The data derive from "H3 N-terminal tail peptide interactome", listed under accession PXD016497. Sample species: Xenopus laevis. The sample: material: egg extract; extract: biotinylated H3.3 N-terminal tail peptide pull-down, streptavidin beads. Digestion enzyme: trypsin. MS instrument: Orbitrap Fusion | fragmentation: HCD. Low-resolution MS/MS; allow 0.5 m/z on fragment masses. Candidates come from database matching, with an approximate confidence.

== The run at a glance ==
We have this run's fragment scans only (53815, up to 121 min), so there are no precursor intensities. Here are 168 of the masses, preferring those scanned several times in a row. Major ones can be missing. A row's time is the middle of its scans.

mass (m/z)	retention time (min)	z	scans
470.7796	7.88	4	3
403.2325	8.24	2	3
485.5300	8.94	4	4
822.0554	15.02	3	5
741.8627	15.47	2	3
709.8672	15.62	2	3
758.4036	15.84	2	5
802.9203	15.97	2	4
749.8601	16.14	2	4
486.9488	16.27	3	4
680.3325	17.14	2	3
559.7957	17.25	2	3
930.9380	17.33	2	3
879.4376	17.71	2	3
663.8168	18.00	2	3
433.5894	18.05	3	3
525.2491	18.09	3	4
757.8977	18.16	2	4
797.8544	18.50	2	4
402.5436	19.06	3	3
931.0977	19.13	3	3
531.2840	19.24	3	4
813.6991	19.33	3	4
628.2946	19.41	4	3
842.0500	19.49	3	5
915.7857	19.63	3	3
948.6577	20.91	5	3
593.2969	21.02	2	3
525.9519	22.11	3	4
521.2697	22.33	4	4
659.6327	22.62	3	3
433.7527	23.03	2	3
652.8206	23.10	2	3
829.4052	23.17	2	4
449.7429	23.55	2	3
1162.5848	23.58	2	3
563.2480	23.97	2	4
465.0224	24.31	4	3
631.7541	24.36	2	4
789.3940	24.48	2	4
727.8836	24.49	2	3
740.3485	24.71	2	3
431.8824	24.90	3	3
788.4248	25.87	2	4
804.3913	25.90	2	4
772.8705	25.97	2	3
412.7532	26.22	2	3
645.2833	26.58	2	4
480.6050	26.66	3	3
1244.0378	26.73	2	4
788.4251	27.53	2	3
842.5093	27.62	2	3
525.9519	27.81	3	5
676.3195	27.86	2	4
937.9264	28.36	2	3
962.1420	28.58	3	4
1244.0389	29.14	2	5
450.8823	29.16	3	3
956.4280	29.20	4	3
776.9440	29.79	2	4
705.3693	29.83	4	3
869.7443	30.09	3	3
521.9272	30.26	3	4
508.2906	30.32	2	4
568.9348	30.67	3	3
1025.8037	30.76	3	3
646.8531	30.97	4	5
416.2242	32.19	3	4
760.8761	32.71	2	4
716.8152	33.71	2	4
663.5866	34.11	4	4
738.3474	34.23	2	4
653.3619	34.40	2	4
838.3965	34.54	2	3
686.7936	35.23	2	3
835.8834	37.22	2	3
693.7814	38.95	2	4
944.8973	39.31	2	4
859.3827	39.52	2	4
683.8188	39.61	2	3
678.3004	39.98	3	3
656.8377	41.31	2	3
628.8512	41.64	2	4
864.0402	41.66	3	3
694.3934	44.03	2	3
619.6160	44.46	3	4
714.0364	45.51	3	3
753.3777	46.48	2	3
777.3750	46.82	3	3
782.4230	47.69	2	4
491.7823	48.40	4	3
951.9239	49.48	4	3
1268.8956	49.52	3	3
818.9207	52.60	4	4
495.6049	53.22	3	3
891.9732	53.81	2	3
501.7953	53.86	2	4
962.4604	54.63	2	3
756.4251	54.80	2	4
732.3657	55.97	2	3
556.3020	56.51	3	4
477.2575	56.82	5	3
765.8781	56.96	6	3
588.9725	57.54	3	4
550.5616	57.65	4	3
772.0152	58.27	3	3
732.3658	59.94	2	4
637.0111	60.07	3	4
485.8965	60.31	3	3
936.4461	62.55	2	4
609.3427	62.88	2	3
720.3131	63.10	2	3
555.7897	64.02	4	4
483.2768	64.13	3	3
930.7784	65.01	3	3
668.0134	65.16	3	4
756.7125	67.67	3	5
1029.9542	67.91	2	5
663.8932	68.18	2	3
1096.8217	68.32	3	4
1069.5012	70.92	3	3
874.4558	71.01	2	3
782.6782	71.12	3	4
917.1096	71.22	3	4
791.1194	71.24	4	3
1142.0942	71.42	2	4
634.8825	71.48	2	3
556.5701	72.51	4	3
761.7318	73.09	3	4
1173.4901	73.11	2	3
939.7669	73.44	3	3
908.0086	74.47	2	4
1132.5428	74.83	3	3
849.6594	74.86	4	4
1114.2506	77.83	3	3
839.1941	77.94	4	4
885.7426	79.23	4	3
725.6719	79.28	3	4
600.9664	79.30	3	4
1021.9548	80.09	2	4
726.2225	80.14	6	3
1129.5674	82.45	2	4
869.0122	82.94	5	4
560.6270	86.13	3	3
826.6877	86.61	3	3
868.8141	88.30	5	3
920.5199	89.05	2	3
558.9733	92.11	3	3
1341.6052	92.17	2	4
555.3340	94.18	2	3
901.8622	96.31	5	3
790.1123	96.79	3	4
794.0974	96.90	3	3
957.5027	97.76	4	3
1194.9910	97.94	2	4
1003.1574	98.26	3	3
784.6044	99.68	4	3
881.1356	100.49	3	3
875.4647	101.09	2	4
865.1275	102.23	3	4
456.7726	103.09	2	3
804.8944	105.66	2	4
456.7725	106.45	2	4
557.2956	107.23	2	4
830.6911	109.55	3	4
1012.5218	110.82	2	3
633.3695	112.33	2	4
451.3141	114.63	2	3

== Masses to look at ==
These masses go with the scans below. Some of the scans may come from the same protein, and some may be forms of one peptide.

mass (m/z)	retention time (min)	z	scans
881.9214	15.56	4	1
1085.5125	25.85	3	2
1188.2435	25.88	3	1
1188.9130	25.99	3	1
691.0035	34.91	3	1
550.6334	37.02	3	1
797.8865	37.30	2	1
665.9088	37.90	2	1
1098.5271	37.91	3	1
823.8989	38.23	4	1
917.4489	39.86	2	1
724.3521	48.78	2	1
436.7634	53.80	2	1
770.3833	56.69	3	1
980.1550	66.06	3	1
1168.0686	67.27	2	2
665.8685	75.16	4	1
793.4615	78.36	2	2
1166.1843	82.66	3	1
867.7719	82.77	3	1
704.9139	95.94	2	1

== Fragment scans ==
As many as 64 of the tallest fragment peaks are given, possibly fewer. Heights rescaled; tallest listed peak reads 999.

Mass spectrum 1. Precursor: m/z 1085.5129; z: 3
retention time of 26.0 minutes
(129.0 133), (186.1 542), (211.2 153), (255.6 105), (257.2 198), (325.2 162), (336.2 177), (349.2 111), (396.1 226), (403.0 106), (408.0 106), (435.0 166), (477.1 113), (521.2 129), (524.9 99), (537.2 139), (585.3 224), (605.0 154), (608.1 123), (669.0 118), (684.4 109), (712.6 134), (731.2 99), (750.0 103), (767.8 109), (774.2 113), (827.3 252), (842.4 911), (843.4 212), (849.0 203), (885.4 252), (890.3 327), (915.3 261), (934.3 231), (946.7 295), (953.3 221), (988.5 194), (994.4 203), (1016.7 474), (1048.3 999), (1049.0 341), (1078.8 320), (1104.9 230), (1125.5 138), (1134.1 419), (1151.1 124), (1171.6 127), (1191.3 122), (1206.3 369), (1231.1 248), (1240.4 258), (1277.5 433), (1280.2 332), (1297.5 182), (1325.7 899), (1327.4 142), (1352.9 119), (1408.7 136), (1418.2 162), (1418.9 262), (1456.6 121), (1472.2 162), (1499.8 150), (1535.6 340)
Fragment matches: [(129.0, "y1-H2O+ or b3++"), (186.1, "b2+"), (257.2, "b3+"), (477.1, "b5+"), (585.3, "y5+"), (605.0, "b6+"), (827.3, "y25+++"), (885.4, "b20++"), (915.3, "y18++"), (988.5, "b11+"), (1048.3, "y21++"), (1134.1, "y23++"), (1191.3, "y24++"), (1206.3, "y11+"), (1231.1, "y25-H2O++"), (1240.4, "y25++"), (1277.5, "y12+"), (1297.5, "y27++"), (1325.7, "y28++"), (1418.2, "y30++"), (1499.8, "y31++"), (1535.6, "y32++")]
Match: NAAYGQGGGPDGNPLGGAQSHAAPGNESHPVLEK 90%

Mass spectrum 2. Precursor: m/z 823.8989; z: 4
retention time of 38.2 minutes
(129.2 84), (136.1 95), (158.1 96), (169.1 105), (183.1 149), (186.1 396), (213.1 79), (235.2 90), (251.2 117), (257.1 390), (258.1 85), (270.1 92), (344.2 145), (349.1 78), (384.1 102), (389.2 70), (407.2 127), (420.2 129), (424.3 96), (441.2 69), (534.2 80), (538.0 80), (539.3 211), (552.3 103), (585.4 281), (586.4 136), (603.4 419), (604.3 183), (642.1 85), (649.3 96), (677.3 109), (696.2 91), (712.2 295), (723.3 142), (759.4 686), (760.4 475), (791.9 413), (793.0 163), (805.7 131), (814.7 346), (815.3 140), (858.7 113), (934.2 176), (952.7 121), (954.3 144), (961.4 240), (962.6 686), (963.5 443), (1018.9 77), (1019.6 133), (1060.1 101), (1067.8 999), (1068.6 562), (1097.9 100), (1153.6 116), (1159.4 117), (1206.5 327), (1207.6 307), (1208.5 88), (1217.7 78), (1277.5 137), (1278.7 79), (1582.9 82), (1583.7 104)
Fragment matches: [(129.2, "b3++ or y1-H2O+"), (136.1, "imm(Y)"), (158.1, "a2+"), (169.1, "b2-NH3+"), (186.1, "b2+"), (257.1, "b3+"), (389.2, "y3+"), (420.2, "b4+"), (585.4, "y5+"), (586.4, "y5+ isotope"), (642.1, "y19+++"), (712.2, "y21+++"), (759.4, "b9-NH3+"), (791.9, "b18++"), (934.2, "y18++"), (962.6, "y19++"), (1018.9, "y20++"), (1067.8, "y21++"), (1153.6, "y23++"), (1159.4, "b13+"), (1206.5, "y11+"), (1207.6, "y11+ isotope"), (1277.5, "y12+"), (1582.9, "y15+ or b18+")]
Match: NAAYGQGGGPDGNPLGGVQPHAAPGNESHPVLEK 99%

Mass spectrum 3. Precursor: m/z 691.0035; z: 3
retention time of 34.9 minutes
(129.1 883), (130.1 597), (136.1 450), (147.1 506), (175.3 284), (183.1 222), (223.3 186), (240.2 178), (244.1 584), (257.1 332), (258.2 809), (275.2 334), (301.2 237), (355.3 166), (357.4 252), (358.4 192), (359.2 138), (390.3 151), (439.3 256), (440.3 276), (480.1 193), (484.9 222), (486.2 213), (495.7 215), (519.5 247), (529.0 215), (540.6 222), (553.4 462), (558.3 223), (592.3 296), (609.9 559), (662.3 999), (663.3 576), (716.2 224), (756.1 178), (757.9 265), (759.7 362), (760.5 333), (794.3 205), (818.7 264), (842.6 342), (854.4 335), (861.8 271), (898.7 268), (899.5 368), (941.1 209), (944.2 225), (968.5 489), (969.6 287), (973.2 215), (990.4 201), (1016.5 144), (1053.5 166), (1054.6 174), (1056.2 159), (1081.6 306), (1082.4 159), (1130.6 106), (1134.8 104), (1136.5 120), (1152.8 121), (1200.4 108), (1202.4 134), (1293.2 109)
Fragment matches: [(129.1, "a1+ or y1-H2O+"), (136.1, "imm(Y)"), (147.1, "y1+"), (244.1, "b2+"), (257.1, "y2-H2O+"), (258.2, "y2-NH3+"), (275.2, "y2+"), (390.3, "y3+"), (440.3, "b4+"), (484.9, "b8++"), (495.7, "y8++"), (553.4, "b5+ or y4+"), (759.7, "y12++ or b13++"), (854.4, "b7+"), (968.5, "b8+"), (969.6, "b8+ isotope"), (990.4, "y8+"), (1081.6, "b9+"), (1082.4, "b9+ isotope")]
Match: RSPVIWDNIHANDYDQK 99%

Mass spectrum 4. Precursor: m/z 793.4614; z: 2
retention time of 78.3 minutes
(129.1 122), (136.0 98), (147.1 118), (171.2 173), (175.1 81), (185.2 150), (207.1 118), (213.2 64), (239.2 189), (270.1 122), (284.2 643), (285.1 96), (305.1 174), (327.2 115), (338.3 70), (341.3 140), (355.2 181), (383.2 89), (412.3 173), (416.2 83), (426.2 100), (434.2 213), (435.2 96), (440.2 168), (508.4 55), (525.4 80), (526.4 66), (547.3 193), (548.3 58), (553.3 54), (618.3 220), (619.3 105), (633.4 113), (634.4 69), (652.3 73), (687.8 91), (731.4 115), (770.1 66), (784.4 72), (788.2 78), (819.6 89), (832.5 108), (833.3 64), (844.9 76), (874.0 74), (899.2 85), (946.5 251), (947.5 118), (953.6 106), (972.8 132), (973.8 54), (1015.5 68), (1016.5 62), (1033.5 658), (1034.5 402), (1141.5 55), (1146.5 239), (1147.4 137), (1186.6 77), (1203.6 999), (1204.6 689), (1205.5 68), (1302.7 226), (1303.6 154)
Fragment matches: [(129.1, "y1-H2O+"), (147.1, "y1+"), (171.2, "b2+"), (284.2, "b3+"), (305.1, "y3+"), (355.2, "a4+"), (383.2, "b4+"), (412.3, "a5+"), (416.2, "y4-H2O+"), (434.2, "y4+"), (440.2, "b5+"), (508.4, "y10-H2O++"), (525.4, "a6+"), (547.3, "y5+"), (548.3, "y5+ isotope"), (553.3, "b6+"), (618.3, "y6+"), (619.3, "y6+ isotope"), (731.4, "y7+"), (784.4, "parent-H2O++"), (832.5, "y8+"), (833.3, "y8+ isotope"), (946.5, "y9+"), (947.5, "y9+ isotope"), (1015.5, "y10-H2O+"), (1033.5, "y10+"), (1034.5, "y10+ isotope"), (1146.5, "y11+"), (1147.4, "y11+ isotope"), (1186.6, "y12-NH3+"), (1203.6, "y12+"), (1204.6, "y12+ isotope"), (1302.7, "y13+"), (1303.6, "y13+ isotope")]
Match: LGLVGLSNTLAIEGTK 99%

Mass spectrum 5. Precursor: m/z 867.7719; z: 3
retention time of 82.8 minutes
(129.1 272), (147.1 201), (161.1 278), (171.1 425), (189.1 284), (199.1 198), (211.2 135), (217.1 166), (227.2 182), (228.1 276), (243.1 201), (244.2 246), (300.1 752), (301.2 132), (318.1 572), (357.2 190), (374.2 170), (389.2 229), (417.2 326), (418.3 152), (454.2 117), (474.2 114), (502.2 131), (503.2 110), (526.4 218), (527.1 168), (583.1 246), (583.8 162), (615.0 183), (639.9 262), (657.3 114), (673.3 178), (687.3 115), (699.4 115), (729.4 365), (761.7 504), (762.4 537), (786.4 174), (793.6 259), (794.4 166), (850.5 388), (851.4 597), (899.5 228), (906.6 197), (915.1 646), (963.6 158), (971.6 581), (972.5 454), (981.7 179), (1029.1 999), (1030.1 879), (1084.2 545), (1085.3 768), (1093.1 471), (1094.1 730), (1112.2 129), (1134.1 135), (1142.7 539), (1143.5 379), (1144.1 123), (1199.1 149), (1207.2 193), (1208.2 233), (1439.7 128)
Fragment matches: [(129.1, "y1-H2O+"), (147.1, "y1+"), (161.1, "a2+"), (171.1, "b2-H2O+"), (189.1, "b2+"), (243.1, "y2-NH3+"), (300.1, "b3-H2O+"), (318.1, "b3+"), (357.2, "y3-NH3+"), (374.2, "y3+"), (389.2, "a4+"), (417.2, "b4+"), (502.2, "y4+"), (615.0, "y10++"), (687.3, "b12++"), (729.4, "y6+"), (762.4, "y19+++"), (793.6, "y13++"), (851.4, "y14++"), (915.1, "y15++"), (971.6, "y16++"), (1029.1, "y17++"), (1093.1, "y18++"), (1142.7, "y19++"), (1207.2, "y20++")]
Match: TSEVQDLQDEVERETINLQNLK 99%

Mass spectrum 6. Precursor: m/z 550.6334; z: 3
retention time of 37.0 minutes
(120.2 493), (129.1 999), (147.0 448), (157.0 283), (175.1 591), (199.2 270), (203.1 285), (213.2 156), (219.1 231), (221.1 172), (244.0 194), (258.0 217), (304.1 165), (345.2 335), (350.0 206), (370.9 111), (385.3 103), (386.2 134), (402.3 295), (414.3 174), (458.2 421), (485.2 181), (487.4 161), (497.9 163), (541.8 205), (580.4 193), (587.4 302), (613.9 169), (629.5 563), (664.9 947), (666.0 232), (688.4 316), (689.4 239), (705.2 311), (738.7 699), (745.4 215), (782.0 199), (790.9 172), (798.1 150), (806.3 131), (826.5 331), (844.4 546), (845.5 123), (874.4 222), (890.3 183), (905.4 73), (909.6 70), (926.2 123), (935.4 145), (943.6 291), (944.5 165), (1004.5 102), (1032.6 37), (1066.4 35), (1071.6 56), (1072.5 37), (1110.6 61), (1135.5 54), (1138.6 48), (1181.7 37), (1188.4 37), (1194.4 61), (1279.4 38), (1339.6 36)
Fragment matches: [(120.2, "imm(F)"), (129.1, "y1-H2O+"), (147.0, "y1+"), (157.0, "b2-H2O+"), (175.1, "b2+"), (304.1, "b3-H2O+"), (345.2, "b7-H2O++"), (487.4, "y4+"), (629.5, "y11++"), (664.9, "y12++"), (738.7, "y13++"), (745.4, "y6+"), (782.0, "y14++"), (806.3, "b8+"), (844.4, "y7+"), (845.5, "y7+ isotope"), (905.4, "b9+"), (943.6, "y8+"), (944.5, "y8+ isotope"), (1071.6, "y9+"), (1072.5, "y9+ isotope"), (1135.5, "a11+")]
Match: SSFAADKVVEEIRAK 99%

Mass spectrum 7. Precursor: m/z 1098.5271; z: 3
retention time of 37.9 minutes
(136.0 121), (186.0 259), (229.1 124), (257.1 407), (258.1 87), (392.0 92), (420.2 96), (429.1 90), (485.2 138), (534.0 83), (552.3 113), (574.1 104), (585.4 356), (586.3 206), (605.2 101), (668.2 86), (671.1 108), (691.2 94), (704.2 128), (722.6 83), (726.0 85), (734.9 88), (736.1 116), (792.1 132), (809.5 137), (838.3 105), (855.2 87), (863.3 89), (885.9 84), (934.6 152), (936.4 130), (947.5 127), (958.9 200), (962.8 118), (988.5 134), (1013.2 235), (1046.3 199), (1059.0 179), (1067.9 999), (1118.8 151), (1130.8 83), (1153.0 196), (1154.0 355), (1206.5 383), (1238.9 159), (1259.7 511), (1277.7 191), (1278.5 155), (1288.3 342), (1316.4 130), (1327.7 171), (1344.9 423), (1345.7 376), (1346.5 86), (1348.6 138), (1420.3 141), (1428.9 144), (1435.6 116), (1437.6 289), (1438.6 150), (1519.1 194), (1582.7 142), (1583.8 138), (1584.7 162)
Compared with scan 2, this peptide measures about 0.99 Da heavier. Recurring here: scan 2's b3+, b4+, y5+, y11+, y18++, y19++, y21++ and y23++.
Fragment matches: [(136.0, "imm(Y)"), (186.0, "b2+"), (229.1, "a3+"), (257.1, "b3+"), (420.2, "b4+"), (585.4, "y5+"), (605.2, "b6+"), (792.1, "b18++ or y15++"), (809.5, "y7+"), (855.2, "b10-H2O+"), (934.6, "y18++"), (936.4, "b30+++"), (958.9, "y30+++"), (962.8, "y19++"), (1013.2, "y31+++"), (1059.0, "y21-H2O++"), (1067.9, "y21++"), (1154.0, "y23++"), (1206.5, "y11+"), (1259.7, "y25++"), (1277.7, "y12+ or b28-H2O++"), (1288.3, "y26++"), (1344.9, "y28++"), (1348.6, "y13+"), (1437.6, "y30++"), (1519.1, "y31++"), (1582.7, "b18+ or y15+")]
Match: NAAYGQGGGPDGNPLGGVQ(+0.98)PHAAPGNESHPVLEK 65% or NAAYGQGGGPDGN(+0.98)PLGGVQPHAAPGNESHPVLEK 15%

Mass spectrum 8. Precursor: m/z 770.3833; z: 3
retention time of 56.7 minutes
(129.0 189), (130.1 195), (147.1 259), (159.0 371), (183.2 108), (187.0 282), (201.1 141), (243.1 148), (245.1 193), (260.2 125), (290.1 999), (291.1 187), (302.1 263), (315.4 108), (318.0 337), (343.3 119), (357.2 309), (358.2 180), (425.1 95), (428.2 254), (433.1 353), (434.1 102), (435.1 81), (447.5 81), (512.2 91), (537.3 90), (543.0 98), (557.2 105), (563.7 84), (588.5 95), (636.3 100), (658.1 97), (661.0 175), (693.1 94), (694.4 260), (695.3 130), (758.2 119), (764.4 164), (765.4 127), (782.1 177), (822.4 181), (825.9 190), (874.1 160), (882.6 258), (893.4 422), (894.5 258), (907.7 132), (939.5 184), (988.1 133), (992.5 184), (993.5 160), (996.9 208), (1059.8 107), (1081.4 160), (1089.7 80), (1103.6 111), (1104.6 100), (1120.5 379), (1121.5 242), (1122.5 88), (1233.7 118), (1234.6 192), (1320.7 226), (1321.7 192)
Fragment matches: [(129.0, "y1-H2O+"), (147.1, "y1+"), (159.0, "imm(W)"), (243.1, "y2-NH3+"), (260.2, "y2+"), (290.1, "a2+"), (318.0, "b2+"), (357.2, "y3+"), (428.2, "y4+"), (433.1, "b3+"), (434.1, "b3+ isotope"), (557.2, "y5+"), (661.0, "y12++"), (694.4, "y6+"), (695.3, "y6+ isotope"), (764.4, "parent-H2O+++"), (782.1, "y14++"), (822.4, "y7+"), (882.6, "y16++"), (893.4, "y8+"), (894.5, "y8+ isotope"), (992.5, "y9+"), (996.9, "y18++"), (1089.7, "y19++"), (1120.5, "y10+"), (1121.5, "y10+ isotope"), (1233.7, "y11+"), (1320.7, "y12+"), (1321.7, "y12+ isotope")]
Match: MWDLNSNQSIQVAQHEAPIK 99%

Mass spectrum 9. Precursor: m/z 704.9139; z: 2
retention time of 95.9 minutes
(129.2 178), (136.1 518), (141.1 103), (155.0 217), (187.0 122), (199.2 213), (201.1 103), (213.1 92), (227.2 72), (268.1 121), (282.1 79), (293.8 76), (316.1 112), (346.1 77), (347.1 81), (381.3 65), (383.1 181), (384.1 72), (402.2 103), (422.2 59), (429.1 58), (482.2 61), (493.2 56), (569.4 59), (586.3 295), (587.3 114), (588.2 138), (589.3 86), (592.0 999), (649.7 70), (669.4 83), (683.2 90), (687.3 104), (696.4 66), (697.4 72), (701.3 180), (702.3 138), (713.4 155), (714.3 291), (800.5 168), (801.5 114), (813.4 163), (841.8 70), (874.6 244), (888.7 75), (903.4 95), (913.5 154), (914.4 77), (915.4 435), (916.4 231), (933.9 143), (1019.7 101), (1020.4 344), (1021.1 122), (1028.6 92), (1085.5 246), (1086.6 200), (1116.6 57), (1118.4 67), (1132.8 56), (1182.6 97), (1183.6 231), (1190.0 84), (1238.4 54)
Fragment matches: [(199.2, "a2+"), (227.2, "b2+"), (381.3, "b4+"), (402.2, "y4+"), (588.2, "y5+"), (592.0, "y11++"), (701.3, "y6+"), (800.5, "y7+"), (915.4, "y8+"), (916.4, "y8+ isotope"), (1028.6, "y9+"), (1085.5, "y10+"), (1086.6, "y10+ isotope"), (1182.6, "y11+")]
Match: LLPGIDVLWTGPK 99%

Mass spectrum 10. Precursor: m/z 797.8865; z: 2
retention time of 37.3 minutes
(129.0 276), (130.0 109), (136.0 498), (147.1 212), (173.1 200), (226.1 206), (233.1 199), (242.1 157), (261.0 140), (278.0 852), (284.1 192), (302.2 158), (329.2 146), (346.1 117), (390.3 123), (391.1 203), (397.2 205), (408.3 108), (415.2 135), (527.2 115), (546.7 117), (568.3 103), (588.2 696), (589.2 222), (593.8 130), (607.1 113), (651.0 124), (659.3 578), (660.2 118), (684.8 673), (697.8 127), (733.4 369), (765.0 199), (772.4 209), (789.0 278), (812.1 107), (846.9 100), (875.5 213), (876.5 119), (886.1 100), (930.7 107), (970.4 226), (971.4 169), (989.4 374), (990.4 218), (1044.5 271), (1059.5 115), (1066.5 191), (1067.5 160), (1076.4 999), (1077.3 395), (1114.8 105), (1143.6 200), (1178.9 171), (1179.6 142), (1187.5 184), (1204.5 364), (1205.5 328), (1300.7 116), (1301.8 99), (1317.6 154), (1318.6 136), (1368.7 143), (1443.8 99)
Fragment matches: [(261.0, "b2-NH3+"), (278.0, "b2+"), (390.3, "y4+"), (391.1, "b3+"), (588.2, "y6+"), (659.3, "y7+"), (660.2, "y7+ isotope"), (772.4, "y8+"), (789.0, "parent-H2O++"), (875.5, "y9+"), (876.5, "y9+ isotope"), (989.4, "y10+"), (1076.4, "y11+"), (1077.3, "y11+ isotope"), (1187.5, "b11-H2O+ or y12-NH3+"), (1204.5, "y12+"), (1317.6, "y13+"), (1318.6, "y13+ isotope")]
Match: YNIQSNCIAPTAGSR 99%

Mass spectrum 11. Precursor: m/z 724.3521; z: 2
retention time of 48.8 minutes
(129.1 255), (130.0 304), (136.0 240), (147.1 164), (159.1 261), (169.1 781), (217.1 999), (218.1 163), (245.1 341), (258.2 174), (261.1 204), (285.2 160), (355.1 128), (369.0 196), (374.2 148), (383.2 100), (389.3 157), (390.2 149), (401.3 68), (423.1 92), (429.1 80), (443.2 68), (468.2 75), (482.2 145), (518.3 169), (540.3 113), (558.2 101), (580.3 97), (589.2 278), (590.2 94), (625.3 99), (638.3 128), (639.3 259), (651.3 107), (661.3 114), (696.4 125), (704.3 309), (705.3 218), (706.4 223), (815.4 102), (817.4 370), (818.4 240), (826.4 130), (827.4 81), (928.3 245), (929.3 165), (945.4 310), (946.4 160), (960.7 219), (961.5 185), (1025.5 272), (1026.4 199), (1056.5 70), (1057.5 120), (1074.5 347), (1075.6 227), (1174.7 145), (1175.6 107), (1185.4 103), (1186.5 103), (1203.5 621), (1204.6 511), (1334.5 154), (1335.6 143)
Fragment matches: [(129.1, "y1-H2O+"), (130.0, "y1-NH3+"), (147.1, "y1+"), (217.1, "a2+"), (245.1, "b2+"), (258.2, "y2-H2O+"), (374.2, "b3+"), (389.3, "y3+"), (518.3, "y4+"), (589.2, "y5+"), (590.2, "y5+ isotope"), (704.3, "y6+"), (817.4, "y7+"), (818.4, "y7+ isotope"), (945.4, "y8+"), (946.4, "y8+ isotope"), (1056.5, "y9-H2O+"), (1074.5, "y9+"), (1075.6, "y9+ isotope"), (1203.5, "y10+"), (1204.6, "y10+ isotope"), (1334.5, "y11+"), (1335.6, "y11+ isotope")]
Match: IMEEQLDAELEK 99%

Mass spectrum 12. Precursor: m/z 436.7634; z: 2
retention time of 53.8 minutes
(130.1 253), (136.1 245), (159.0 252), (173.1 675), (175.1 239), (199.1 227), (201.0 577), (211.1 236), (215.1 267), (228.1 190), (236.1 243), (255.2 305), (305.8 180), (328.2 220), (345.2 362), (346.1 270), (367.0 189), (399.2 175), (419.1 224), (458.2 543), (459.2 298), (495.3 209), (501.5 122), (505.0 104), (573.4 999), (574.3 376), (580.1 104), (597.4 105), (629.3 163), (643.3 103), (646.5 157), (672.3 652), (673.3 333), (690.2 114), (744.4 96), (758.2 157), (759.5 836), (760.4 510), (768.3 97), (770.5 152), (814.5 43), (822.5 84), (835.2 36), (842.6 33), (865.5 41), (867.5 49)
Fragment matches: [(173.1, "a2+"), (175.1, "y1+"), (201.0, "b2+"), (215.1, "y2-NH3+"), (345.2, "y3+"), (458.2, "y4+"), (573.4, "y5+"), (574.3, "y5+ isotope"), (672.3, "y6+"), (673.3, "y6+ isotope"), (759.5, "y7+"), (760.4, "y7+ isotope")]
Match: LSVDILGR 99%

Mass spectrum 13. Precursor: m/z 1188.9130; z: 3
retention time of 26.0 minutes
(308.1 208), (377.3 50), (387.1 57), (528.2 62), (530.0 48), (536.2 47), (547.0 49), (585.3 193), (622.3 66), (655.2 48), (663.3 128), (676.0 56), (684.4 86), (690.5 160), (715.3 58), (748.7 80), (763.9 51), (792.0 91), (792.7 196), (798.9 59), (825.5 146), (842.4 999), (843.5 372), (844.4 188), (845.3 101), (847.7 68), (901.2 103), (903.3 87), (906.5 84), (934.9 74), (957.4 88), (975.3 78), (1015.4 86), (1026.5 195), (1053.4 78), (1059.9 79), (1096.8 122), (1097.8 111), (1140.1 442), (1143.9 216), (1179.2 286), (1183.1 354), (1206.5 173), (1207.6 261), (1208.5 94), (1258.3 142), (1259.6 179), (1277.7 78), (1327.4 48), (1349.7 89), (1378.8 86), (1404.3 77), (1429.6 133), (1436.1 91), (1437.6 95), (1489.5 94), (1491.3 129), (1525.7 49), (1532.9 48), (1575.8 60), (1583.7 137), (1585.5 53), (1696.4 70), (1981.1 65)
Fragment matches: [(585.3, "y5+"), (690.5, "b6+"), (715.3, "b15++"), (763.9, "b16++"), (792.0, "y15++"), (1096.8, "b34+++"), (1179.2, "b25++"), (1206.5, "y11+"), (1259.6, "y12-H2O+ or y25++"), (1277.7, "y12+"), (1429.6, "b15+"), (1437.6, "y30++"), (1489.5, "b31++"), (1981.1, "b21+")]
Match: NRNAAYGQGGGPDGNPLGGVQPHAAPGNESHPVLEK picked at isotope +2 60% or NRNAAYGQGGGPDGNPLGGVQPHAAPGN(+0.98)ESHPVLEK picked at isotope +1 30%

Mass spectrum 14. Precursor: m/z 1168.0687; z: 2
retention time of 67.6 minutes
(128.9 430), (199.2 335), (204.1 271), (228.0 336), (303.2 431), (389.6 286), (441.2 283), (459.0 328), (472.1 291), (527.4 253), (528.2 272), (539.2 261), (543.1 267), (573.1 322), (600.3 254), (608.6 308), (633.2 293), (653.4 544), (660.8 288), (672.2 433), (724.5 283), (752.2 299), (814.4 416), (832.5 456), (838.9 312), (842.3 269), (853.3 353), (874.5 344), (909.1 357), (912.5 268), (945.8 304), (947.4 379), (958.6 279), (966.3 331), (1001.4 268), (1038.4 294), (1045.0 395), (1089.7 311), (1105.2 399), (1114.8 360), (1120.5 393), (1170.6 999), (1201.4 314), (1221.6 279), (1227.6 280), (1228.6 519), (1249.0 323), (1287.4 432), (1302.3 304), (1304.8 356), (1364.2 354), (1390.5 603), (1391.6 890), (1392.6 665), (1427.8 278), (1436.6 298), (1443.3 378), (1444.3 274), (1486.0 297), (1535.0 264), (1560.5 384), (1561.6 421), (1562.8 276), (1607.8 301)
Fragment matches: [(199.2, "a2+"), (441.2, "b4-H2O+"), (459.0, "b4+"), (528.2, "b5-H2O+"), (539.2, "y5+"), (633.2, "b6+"), (653.4, "y6+"), (724.5, "y7+"), (752.2, "y14++"), (814.4, "b9-H2O+"), (832.5, "b9+"), (1038.4, "y10-H2O+"), (1170.6, "y11+"), (1227.6, "y12+"), (1390.5, "y13+"), (1560.5, "y15+"), (1561.6, "y15+ isotope")]
Match: IIMTSSAAGIYGNFGQANYSAAK 99%

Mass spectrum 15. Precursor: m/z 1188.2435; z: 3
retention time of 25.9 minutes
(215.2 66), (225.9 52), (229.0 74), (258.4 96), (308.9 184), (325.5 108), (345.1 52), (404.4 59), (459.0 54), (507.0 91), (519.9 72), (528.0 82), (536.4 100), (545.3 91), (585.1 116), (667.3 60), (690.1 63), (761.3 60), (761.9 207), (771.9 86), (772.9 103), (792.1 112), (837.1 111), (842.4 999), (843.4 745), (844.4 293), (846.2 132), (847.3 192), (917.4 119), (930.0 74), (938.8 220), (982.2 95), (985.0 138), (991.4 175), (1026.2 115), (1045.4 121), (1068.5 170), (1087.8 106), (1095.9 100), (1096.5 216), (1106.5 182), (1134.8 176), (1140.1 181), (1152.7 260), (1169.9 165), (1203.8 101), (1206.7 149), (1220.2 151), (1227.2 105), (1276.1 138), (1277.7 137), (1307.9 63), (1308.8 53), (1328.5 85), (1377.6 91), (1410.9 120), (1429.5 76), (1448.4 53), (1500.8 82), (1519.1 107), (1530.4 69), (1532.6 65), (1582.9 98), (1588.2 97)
Relative to scan 2, the neutral mass is about 270.14 Da heavier. The peaks in common include scan 2's y11+ and y12+. Shifted by that mass: scan 2's b13+ to 1429.5 (b15+ here).
Fragment matches: [(229.0, "b4++"), (792.1, "y15++"), (982.2, "b21-H2O++"), (991.4, "b21++"), (1026.2, "b32+++"), (1134.8, "b24-H2O++"), (1206.7, "y11+"), (1277.7, "y12+"), (1377.6, "b29++"), (1429.5, "b15+"), (1519.1, "y31++"), (1582.9, "y15+"), (1588.2, "b33++")]
Match: NRNAAYGQGGGPDGNPLGGVQPHAAPGNESHPVLEK 90%

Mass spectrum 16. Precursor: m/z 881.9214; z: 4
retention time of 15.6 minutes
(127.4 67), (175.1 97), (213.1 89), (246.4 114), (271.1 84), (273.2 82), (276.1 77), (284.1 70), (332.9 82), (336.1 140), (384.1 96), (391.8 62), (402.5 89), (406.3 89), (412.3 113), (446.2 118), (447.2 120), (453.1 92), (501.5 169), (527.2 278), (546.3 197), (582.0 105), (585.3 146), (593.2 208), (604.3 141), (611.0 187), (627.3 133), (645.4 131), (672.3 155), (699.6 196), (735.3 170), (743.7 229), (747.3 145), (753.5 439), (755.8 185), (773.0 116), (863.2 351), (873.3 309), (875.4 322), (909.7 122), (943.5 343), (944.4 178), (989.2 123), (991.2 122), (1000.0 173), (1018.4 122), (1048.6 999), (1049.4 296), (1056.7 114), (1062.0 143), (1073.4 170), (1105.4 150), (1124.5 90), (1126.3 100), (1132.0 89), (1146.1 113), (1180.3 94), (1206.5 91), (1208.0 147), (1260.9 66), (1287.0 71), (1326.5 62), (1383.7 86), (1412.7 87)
Against scan 1, this peptide measures about 270.14 Da heavier. Recurring here: scan 1's y5+, y11+ and y21++. Shifted by that mass: that scan's b3+ to 527.2 (b5+ here), b5+ to 747.3 (b7+ here), b6+ to 875.4 (b8+ here).
Fragment matches: [(271.1, "b2+"), (276.1, "y2+"), (284.1, "y5-H2O++"), (527.2, "b5+"), (585.3, "y5+"), (672.3, "b6-H2O+"), (699.6, "y21+++"), (747.3, "b7+"), (863.2, "b28+++"), (875.4, "b8+"), (943.5, "y19++"), (989.2, "b10+"), (1000.0, "y20++"), (1048.6, "y21++"), (1105.4, "y22++"), (1124.5, "b24++"), (1206.5, "y11+")]
Match: NRNAAYGQGGGPDGNPLGGAQSHAAPGNESHPVLEK 90%

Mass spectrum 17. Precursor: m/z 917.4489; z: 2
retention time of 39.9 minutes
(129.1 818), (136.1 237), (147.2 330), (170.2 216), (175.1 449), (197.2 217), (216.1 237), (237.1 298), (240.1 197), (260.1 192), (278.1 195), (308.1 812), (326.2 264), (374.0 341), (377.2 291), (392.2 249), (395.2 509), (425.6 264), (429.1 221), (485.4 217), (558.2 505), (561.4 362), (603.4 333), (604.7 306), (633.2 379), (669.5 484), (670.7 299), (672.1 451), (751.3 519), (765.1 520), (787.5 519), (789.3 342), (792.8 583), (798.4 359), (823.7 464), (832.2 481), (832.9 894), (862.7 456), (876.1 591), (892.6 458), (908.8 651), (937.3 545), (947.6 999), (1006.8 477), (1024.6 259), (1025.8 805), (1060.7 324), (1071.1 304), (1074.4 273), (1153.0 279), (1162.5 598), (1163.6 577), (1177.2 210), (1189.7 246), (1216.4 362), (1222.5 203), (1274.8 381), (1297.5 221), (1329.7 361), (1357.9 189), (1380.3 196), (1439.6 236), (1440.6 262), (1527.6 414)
Fragment matches: [(129.1, "y1-H2O+"), (136.1, "imm(Y)"), (147.2, "y1+"), (260.1, "y2+"), (308.1, "b3+"), (377.2, "b4-H2O+"), (395.2, "b4+"), (558.2, "b5+"), (672.1, "b6+"), (751.3, "b7-H2O+"), (832.9, "y13++"), (937.3, "y7+"), (1162.5, "y9+"), (1439.6, "y11+"), (1440.6, "y11+ isotope")]
Match: AVHSYNPKDFDWNLK 99%

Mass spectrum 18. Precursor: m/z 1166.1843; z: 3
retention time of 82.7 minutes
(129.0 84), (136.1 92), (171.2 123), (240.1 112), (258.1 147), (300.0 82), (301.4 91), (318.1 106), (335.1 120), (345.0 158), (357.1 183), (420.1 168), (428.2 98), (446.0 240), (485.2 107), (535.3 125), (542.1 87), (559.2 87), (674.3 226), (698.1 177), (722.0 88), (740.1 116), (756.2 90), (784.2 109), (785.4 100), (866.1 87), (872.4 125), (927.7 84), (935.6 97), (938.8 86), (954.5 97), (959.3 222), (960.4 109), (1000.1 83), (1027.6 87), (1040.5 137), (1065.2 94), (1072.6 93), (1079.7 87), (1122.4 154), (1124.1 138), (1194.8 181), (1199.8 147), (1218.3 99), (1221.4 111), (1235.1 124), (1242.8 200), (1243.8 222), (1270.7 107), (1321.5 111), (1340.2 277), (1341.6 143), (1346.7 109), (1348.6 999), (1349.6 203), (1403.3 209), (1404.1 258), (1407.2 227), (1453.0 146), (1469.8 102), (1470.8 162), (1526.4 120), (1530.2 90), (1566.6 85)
Fragment matches: [(129.0, "y1-H2O+"), (136.1, "imm(Y)"), (300.0, "b3-H2O+"), (318.1, "b3+"), (420.1, "y3+"), (446.0, "b4+"), (535.3, "y4+"), (542.1, "b5-NH3+"), (559.2, "b5+"), (674.3, "b6+"), (698.1, "y5+"), (784.2, "b7-H2O+ or y13++"), (872.4, "y7+"), (938.8, "y16++"), (959.3, "y8+"), (960.4, "y8+ isotope"), (1122.4, "y9+"), (1199.8, "y21++"), (1242.8, "y22++"), (1469.8, "y26++"), (1526.4, "y27++"), (1530.2, "b28-H2O++")]
Match: TSEQLDQPISACSFNHNGNIFAYSSSYDWSK 99%

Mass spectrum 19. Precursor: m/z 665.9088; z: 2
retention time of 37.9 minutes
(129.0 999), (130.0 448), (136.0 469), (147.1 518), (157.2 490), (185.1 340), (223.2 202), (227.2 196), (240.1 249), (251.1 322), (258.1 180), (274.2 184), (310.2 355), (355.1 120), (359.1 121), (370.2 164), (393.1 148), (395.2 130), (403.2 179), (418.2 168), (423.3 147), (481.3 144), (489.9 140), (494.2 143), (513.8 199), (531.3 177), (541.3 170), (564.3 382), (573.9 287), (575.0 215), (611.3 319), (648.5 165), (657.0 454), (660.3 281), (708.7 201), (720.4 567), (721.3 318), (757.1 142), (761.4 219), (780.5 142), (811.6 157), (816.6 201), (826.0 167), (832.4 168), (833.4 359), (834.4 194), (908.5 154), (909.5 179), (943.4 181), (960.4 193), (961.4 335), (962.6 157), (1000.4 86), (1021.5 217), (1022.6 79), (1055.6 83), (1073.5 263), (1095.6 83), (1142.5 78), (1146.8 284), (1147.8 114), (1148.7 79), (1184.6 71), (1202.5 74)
Fragment matches: [(129.0, "y1-H2O+"), (136.0, "imm(Y)"), (147.1, "y1+"), (157.2, "a2+"), (185.1, "b2+"), (310.2, "y2+"), (370.2, "b4+"), (423.3, "y3+"), (481.3, "b5-NH3+ or y8++"), (573.9, "y10++"), (611.3, "b6+"), (657.0, "parent-H2O++"), (720.4, "y6+"), (721.3, "y6+ isotope"), (833.4, "y7+"), (834.4, "y7+ isotope"), (908.5, "b9+"), (961.4, "y8+"), (962.6, "y8+ isotope"), (1021.5, "b10+"), (1022.6, "b10+ isotope"), (1146.8, "y10+"), (1147.8, "y10+ isotope"), (1184.6, "b11+")]
Match: AIGQKLPVTLYK 99%

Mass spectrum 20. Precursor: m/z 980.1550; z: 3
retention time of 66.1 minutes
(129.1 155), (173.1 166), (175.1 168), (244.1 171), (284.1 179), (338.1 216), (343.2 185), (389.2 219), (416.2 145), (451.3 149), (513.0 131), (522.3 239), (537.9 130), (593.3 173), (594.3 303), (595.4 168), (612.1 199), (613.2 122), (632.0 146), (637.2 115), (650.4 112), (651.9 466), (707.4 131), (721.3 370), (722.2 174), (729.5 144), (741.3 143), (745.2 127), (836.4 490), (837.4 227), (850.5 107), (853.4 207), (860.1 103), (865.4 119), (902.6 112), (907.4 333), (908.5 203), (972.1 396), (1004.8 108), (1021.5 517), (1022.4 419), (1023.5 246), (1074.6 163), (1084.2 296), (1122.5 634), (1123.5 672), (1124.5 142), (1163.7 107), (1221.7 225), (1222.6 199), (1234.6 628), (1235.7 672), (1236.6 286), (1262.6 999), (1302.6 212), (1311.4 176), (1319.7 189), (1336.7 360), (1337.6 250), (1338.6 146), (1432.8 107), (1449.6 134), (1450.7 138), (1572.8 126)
Fragment matches: [(173.1, "b2+"), (175.1, "y1+"), (284.1, "b3-H2O+"), (338.1, "y2+"), (416.2, "b4+"), (451.3, "y3+"), (522.3, "y4+"), (593.3, "y5+"), (721.3, "y6+"), (722.2, "y6+ isotope"), (836.4, "y7+"), (837.4, "y7+ isotope"), (850.5, "b16-H2O++"), (853.4, "b8+"), (907.4, "y8+"), (908.5, "y8+ isotope"), (1021.5, "y9+"), (1022.4, "y9+ isotope"), (1122.5, "y10+"), (1221.7, "y11+"), (1222.6, "y11+ isotope"), (1235.7, "b24-H2O++"), (1262.6, "y23++"), (1336.7, "y12+"), (1337.6, "y12+ isotope"), (1449.6, "y13+"), (1450.7, "y13+ isotope")]
Match: ATENPPSRPPDVVEIDVTNADQAALYR 99%

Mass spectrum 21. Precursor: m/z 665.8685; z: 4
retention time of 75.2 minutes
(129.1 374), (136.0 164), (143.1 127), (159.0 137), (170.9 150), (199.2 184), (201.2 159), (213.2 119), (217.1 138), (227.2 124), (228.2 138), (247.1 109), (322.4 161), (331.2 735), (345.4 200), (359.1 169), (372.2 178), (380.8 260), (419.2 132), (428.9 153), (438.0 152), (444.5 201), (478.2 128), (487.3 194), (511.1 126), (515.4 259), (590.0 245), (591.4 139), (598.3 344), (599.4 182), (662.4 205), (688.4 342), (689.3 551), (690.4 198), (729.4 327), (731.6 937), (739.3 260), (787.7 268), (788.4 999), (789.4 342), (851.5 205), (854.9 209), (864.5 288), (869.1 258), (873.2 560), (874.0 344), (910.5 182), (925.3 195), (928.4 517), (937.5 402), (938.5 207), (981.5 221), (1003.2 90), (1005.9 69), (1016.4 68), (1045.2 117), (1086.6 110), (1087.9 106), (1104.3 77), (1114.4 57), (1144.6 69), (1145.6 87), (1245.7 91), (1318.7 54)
Fragment matches: [(129.1, "y1-H2O+"), (136.0, "imm(Y)"), (159.0, "b2+"), (228.2, "y2-H2O+"), (345.4, "b6++"), (359.1, "y3+"), (487.3, "b9++"), (515.4, "y4+"), (591.4, "b11-H2O++"), (689.3, "b6+"), (690.4, "b6+ isotope"), (731.6, "y12++"), (739.3, "y6+"), (787.7, "y13++"), (788.4, "b7+"), (789.4, "b7+ isotope"), (851.5, "y7-NH3+"), (873.2, "y15++"), (937.5, "y16++"), (981.5, "y8+"), (1086.6, "b10+"), (1144.6, "y9+"), (1245.7, "y10+")]
Match: TGFRQVVQGLLSETYLESHRLVK 99%

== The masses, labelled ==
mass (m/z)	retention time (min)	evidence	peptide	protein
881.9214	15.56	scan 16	NRNAAYGQGGGPDGNPLGGAQSHAAPGNESHPVLEK	a variant or close relative of ythdf1.S
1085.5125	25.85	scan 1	NAAYGQGGGPDGNPLGGAQSHAAPGNESHPVLEK	a variant or close relative of ythdf1.S
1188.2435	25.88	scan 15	NRNAAYGQGGGPDGNPLGGVQPHAAPGNESHPVLEK	ythdf1.S
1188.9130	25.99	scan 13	NRNAAYGQGGGPDGNPLGGVQPHAAPGNESHPVLEK picked at isotope +2 (uncertain)	ythdf1.S
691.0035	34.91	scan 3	RSPVIWDNIHANDYDQK	oga.S
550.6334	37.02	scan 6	SSFAADKVVEEIRAK	hsd17b4.L
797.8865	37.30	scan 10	YNIQSNCIAPTAGSR	hsd17b4.L
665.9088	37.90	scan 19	AIGQKLPVTLYK	hsd17b4.L
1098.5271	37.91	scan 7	NAAYGQGGGPDGNPLGGVQ(+0.98)PHAAPGNESHPVLEK (site uncertain)	ythdf1.S
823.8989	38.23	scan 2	NAAYGQGGGPDGNPLGGVQPHAAPGNESHPVLEK	ythdf1.S
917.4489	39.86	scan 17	AVHSYNPKDFDWNLK	ythdf1.S
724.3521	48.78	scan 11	IMEEQLDAELEK	txndc9.L
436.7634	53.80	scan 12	LSVDILGR	eps15.L
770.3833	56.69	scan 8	MWDLNSNQSIQVAQHEAPIK	Rae1 protein homolog (A0A974H2F2)
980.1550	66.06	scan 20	ATENPPSRPPDVVEIDVTNADQAALYR	hsd17b4.L
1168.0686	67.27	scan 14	IIMTSSAAGIYGNFGQANYSAAK	hsd17b4.L
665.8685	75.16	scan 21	TGFRQVVQGLLSETYLESHRLVK	mcm7-b
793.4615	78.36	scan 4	LGLVGLSNTLAIEGTK	hsd17b4.L
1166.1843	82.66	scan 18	TSEQLDQPISACSFNHNGNIFAYSSSYDWSK	Rae1 protein homolog (A0A974H2F2)
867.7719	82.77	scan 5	TSEVQDLQDEVERETINLQNLK	eps15.L
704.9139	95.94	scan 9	LLPGIDVLWTGPK	oga.S

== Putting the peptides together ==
- Scans 1, 2, 7, 13, 15, 16 and 17: 5 peptides of YTH domain-containing family protein (ythdf1.S, A0A974BTF5) or of its close relatives.
- Scans 3 and 9: 2 peptides of Protein O-GlcNAcase (oga.S, A0A974CBF7). These scans cover residues 229-241 and 261-277 of its 924 residues.
- Scans 4, 6, 10, 14, 19 and 20: 6 peptides of Peroxisomal multifunctional enzyme type 2 (hsd17b4.L, Q6GMC3). These scans cover residues 52-66, 147-200, 330-341 and 483-509 of its 741 residues.
- Scans 5 and 12: 2 peptides of Epidermal growth factor receptor substrate 15 isoform X1 (eps15.L, A0A8J0V262). These scans cover residues 171-178 and 417-438 of its 993 residues.
- Scans 8 and 18: 2 peptides of Rae1 protein homolog (XELAEV_18043499mg, A0A974H2F2). These scans cover residues 112-131 and 310-340 of its 368 residues.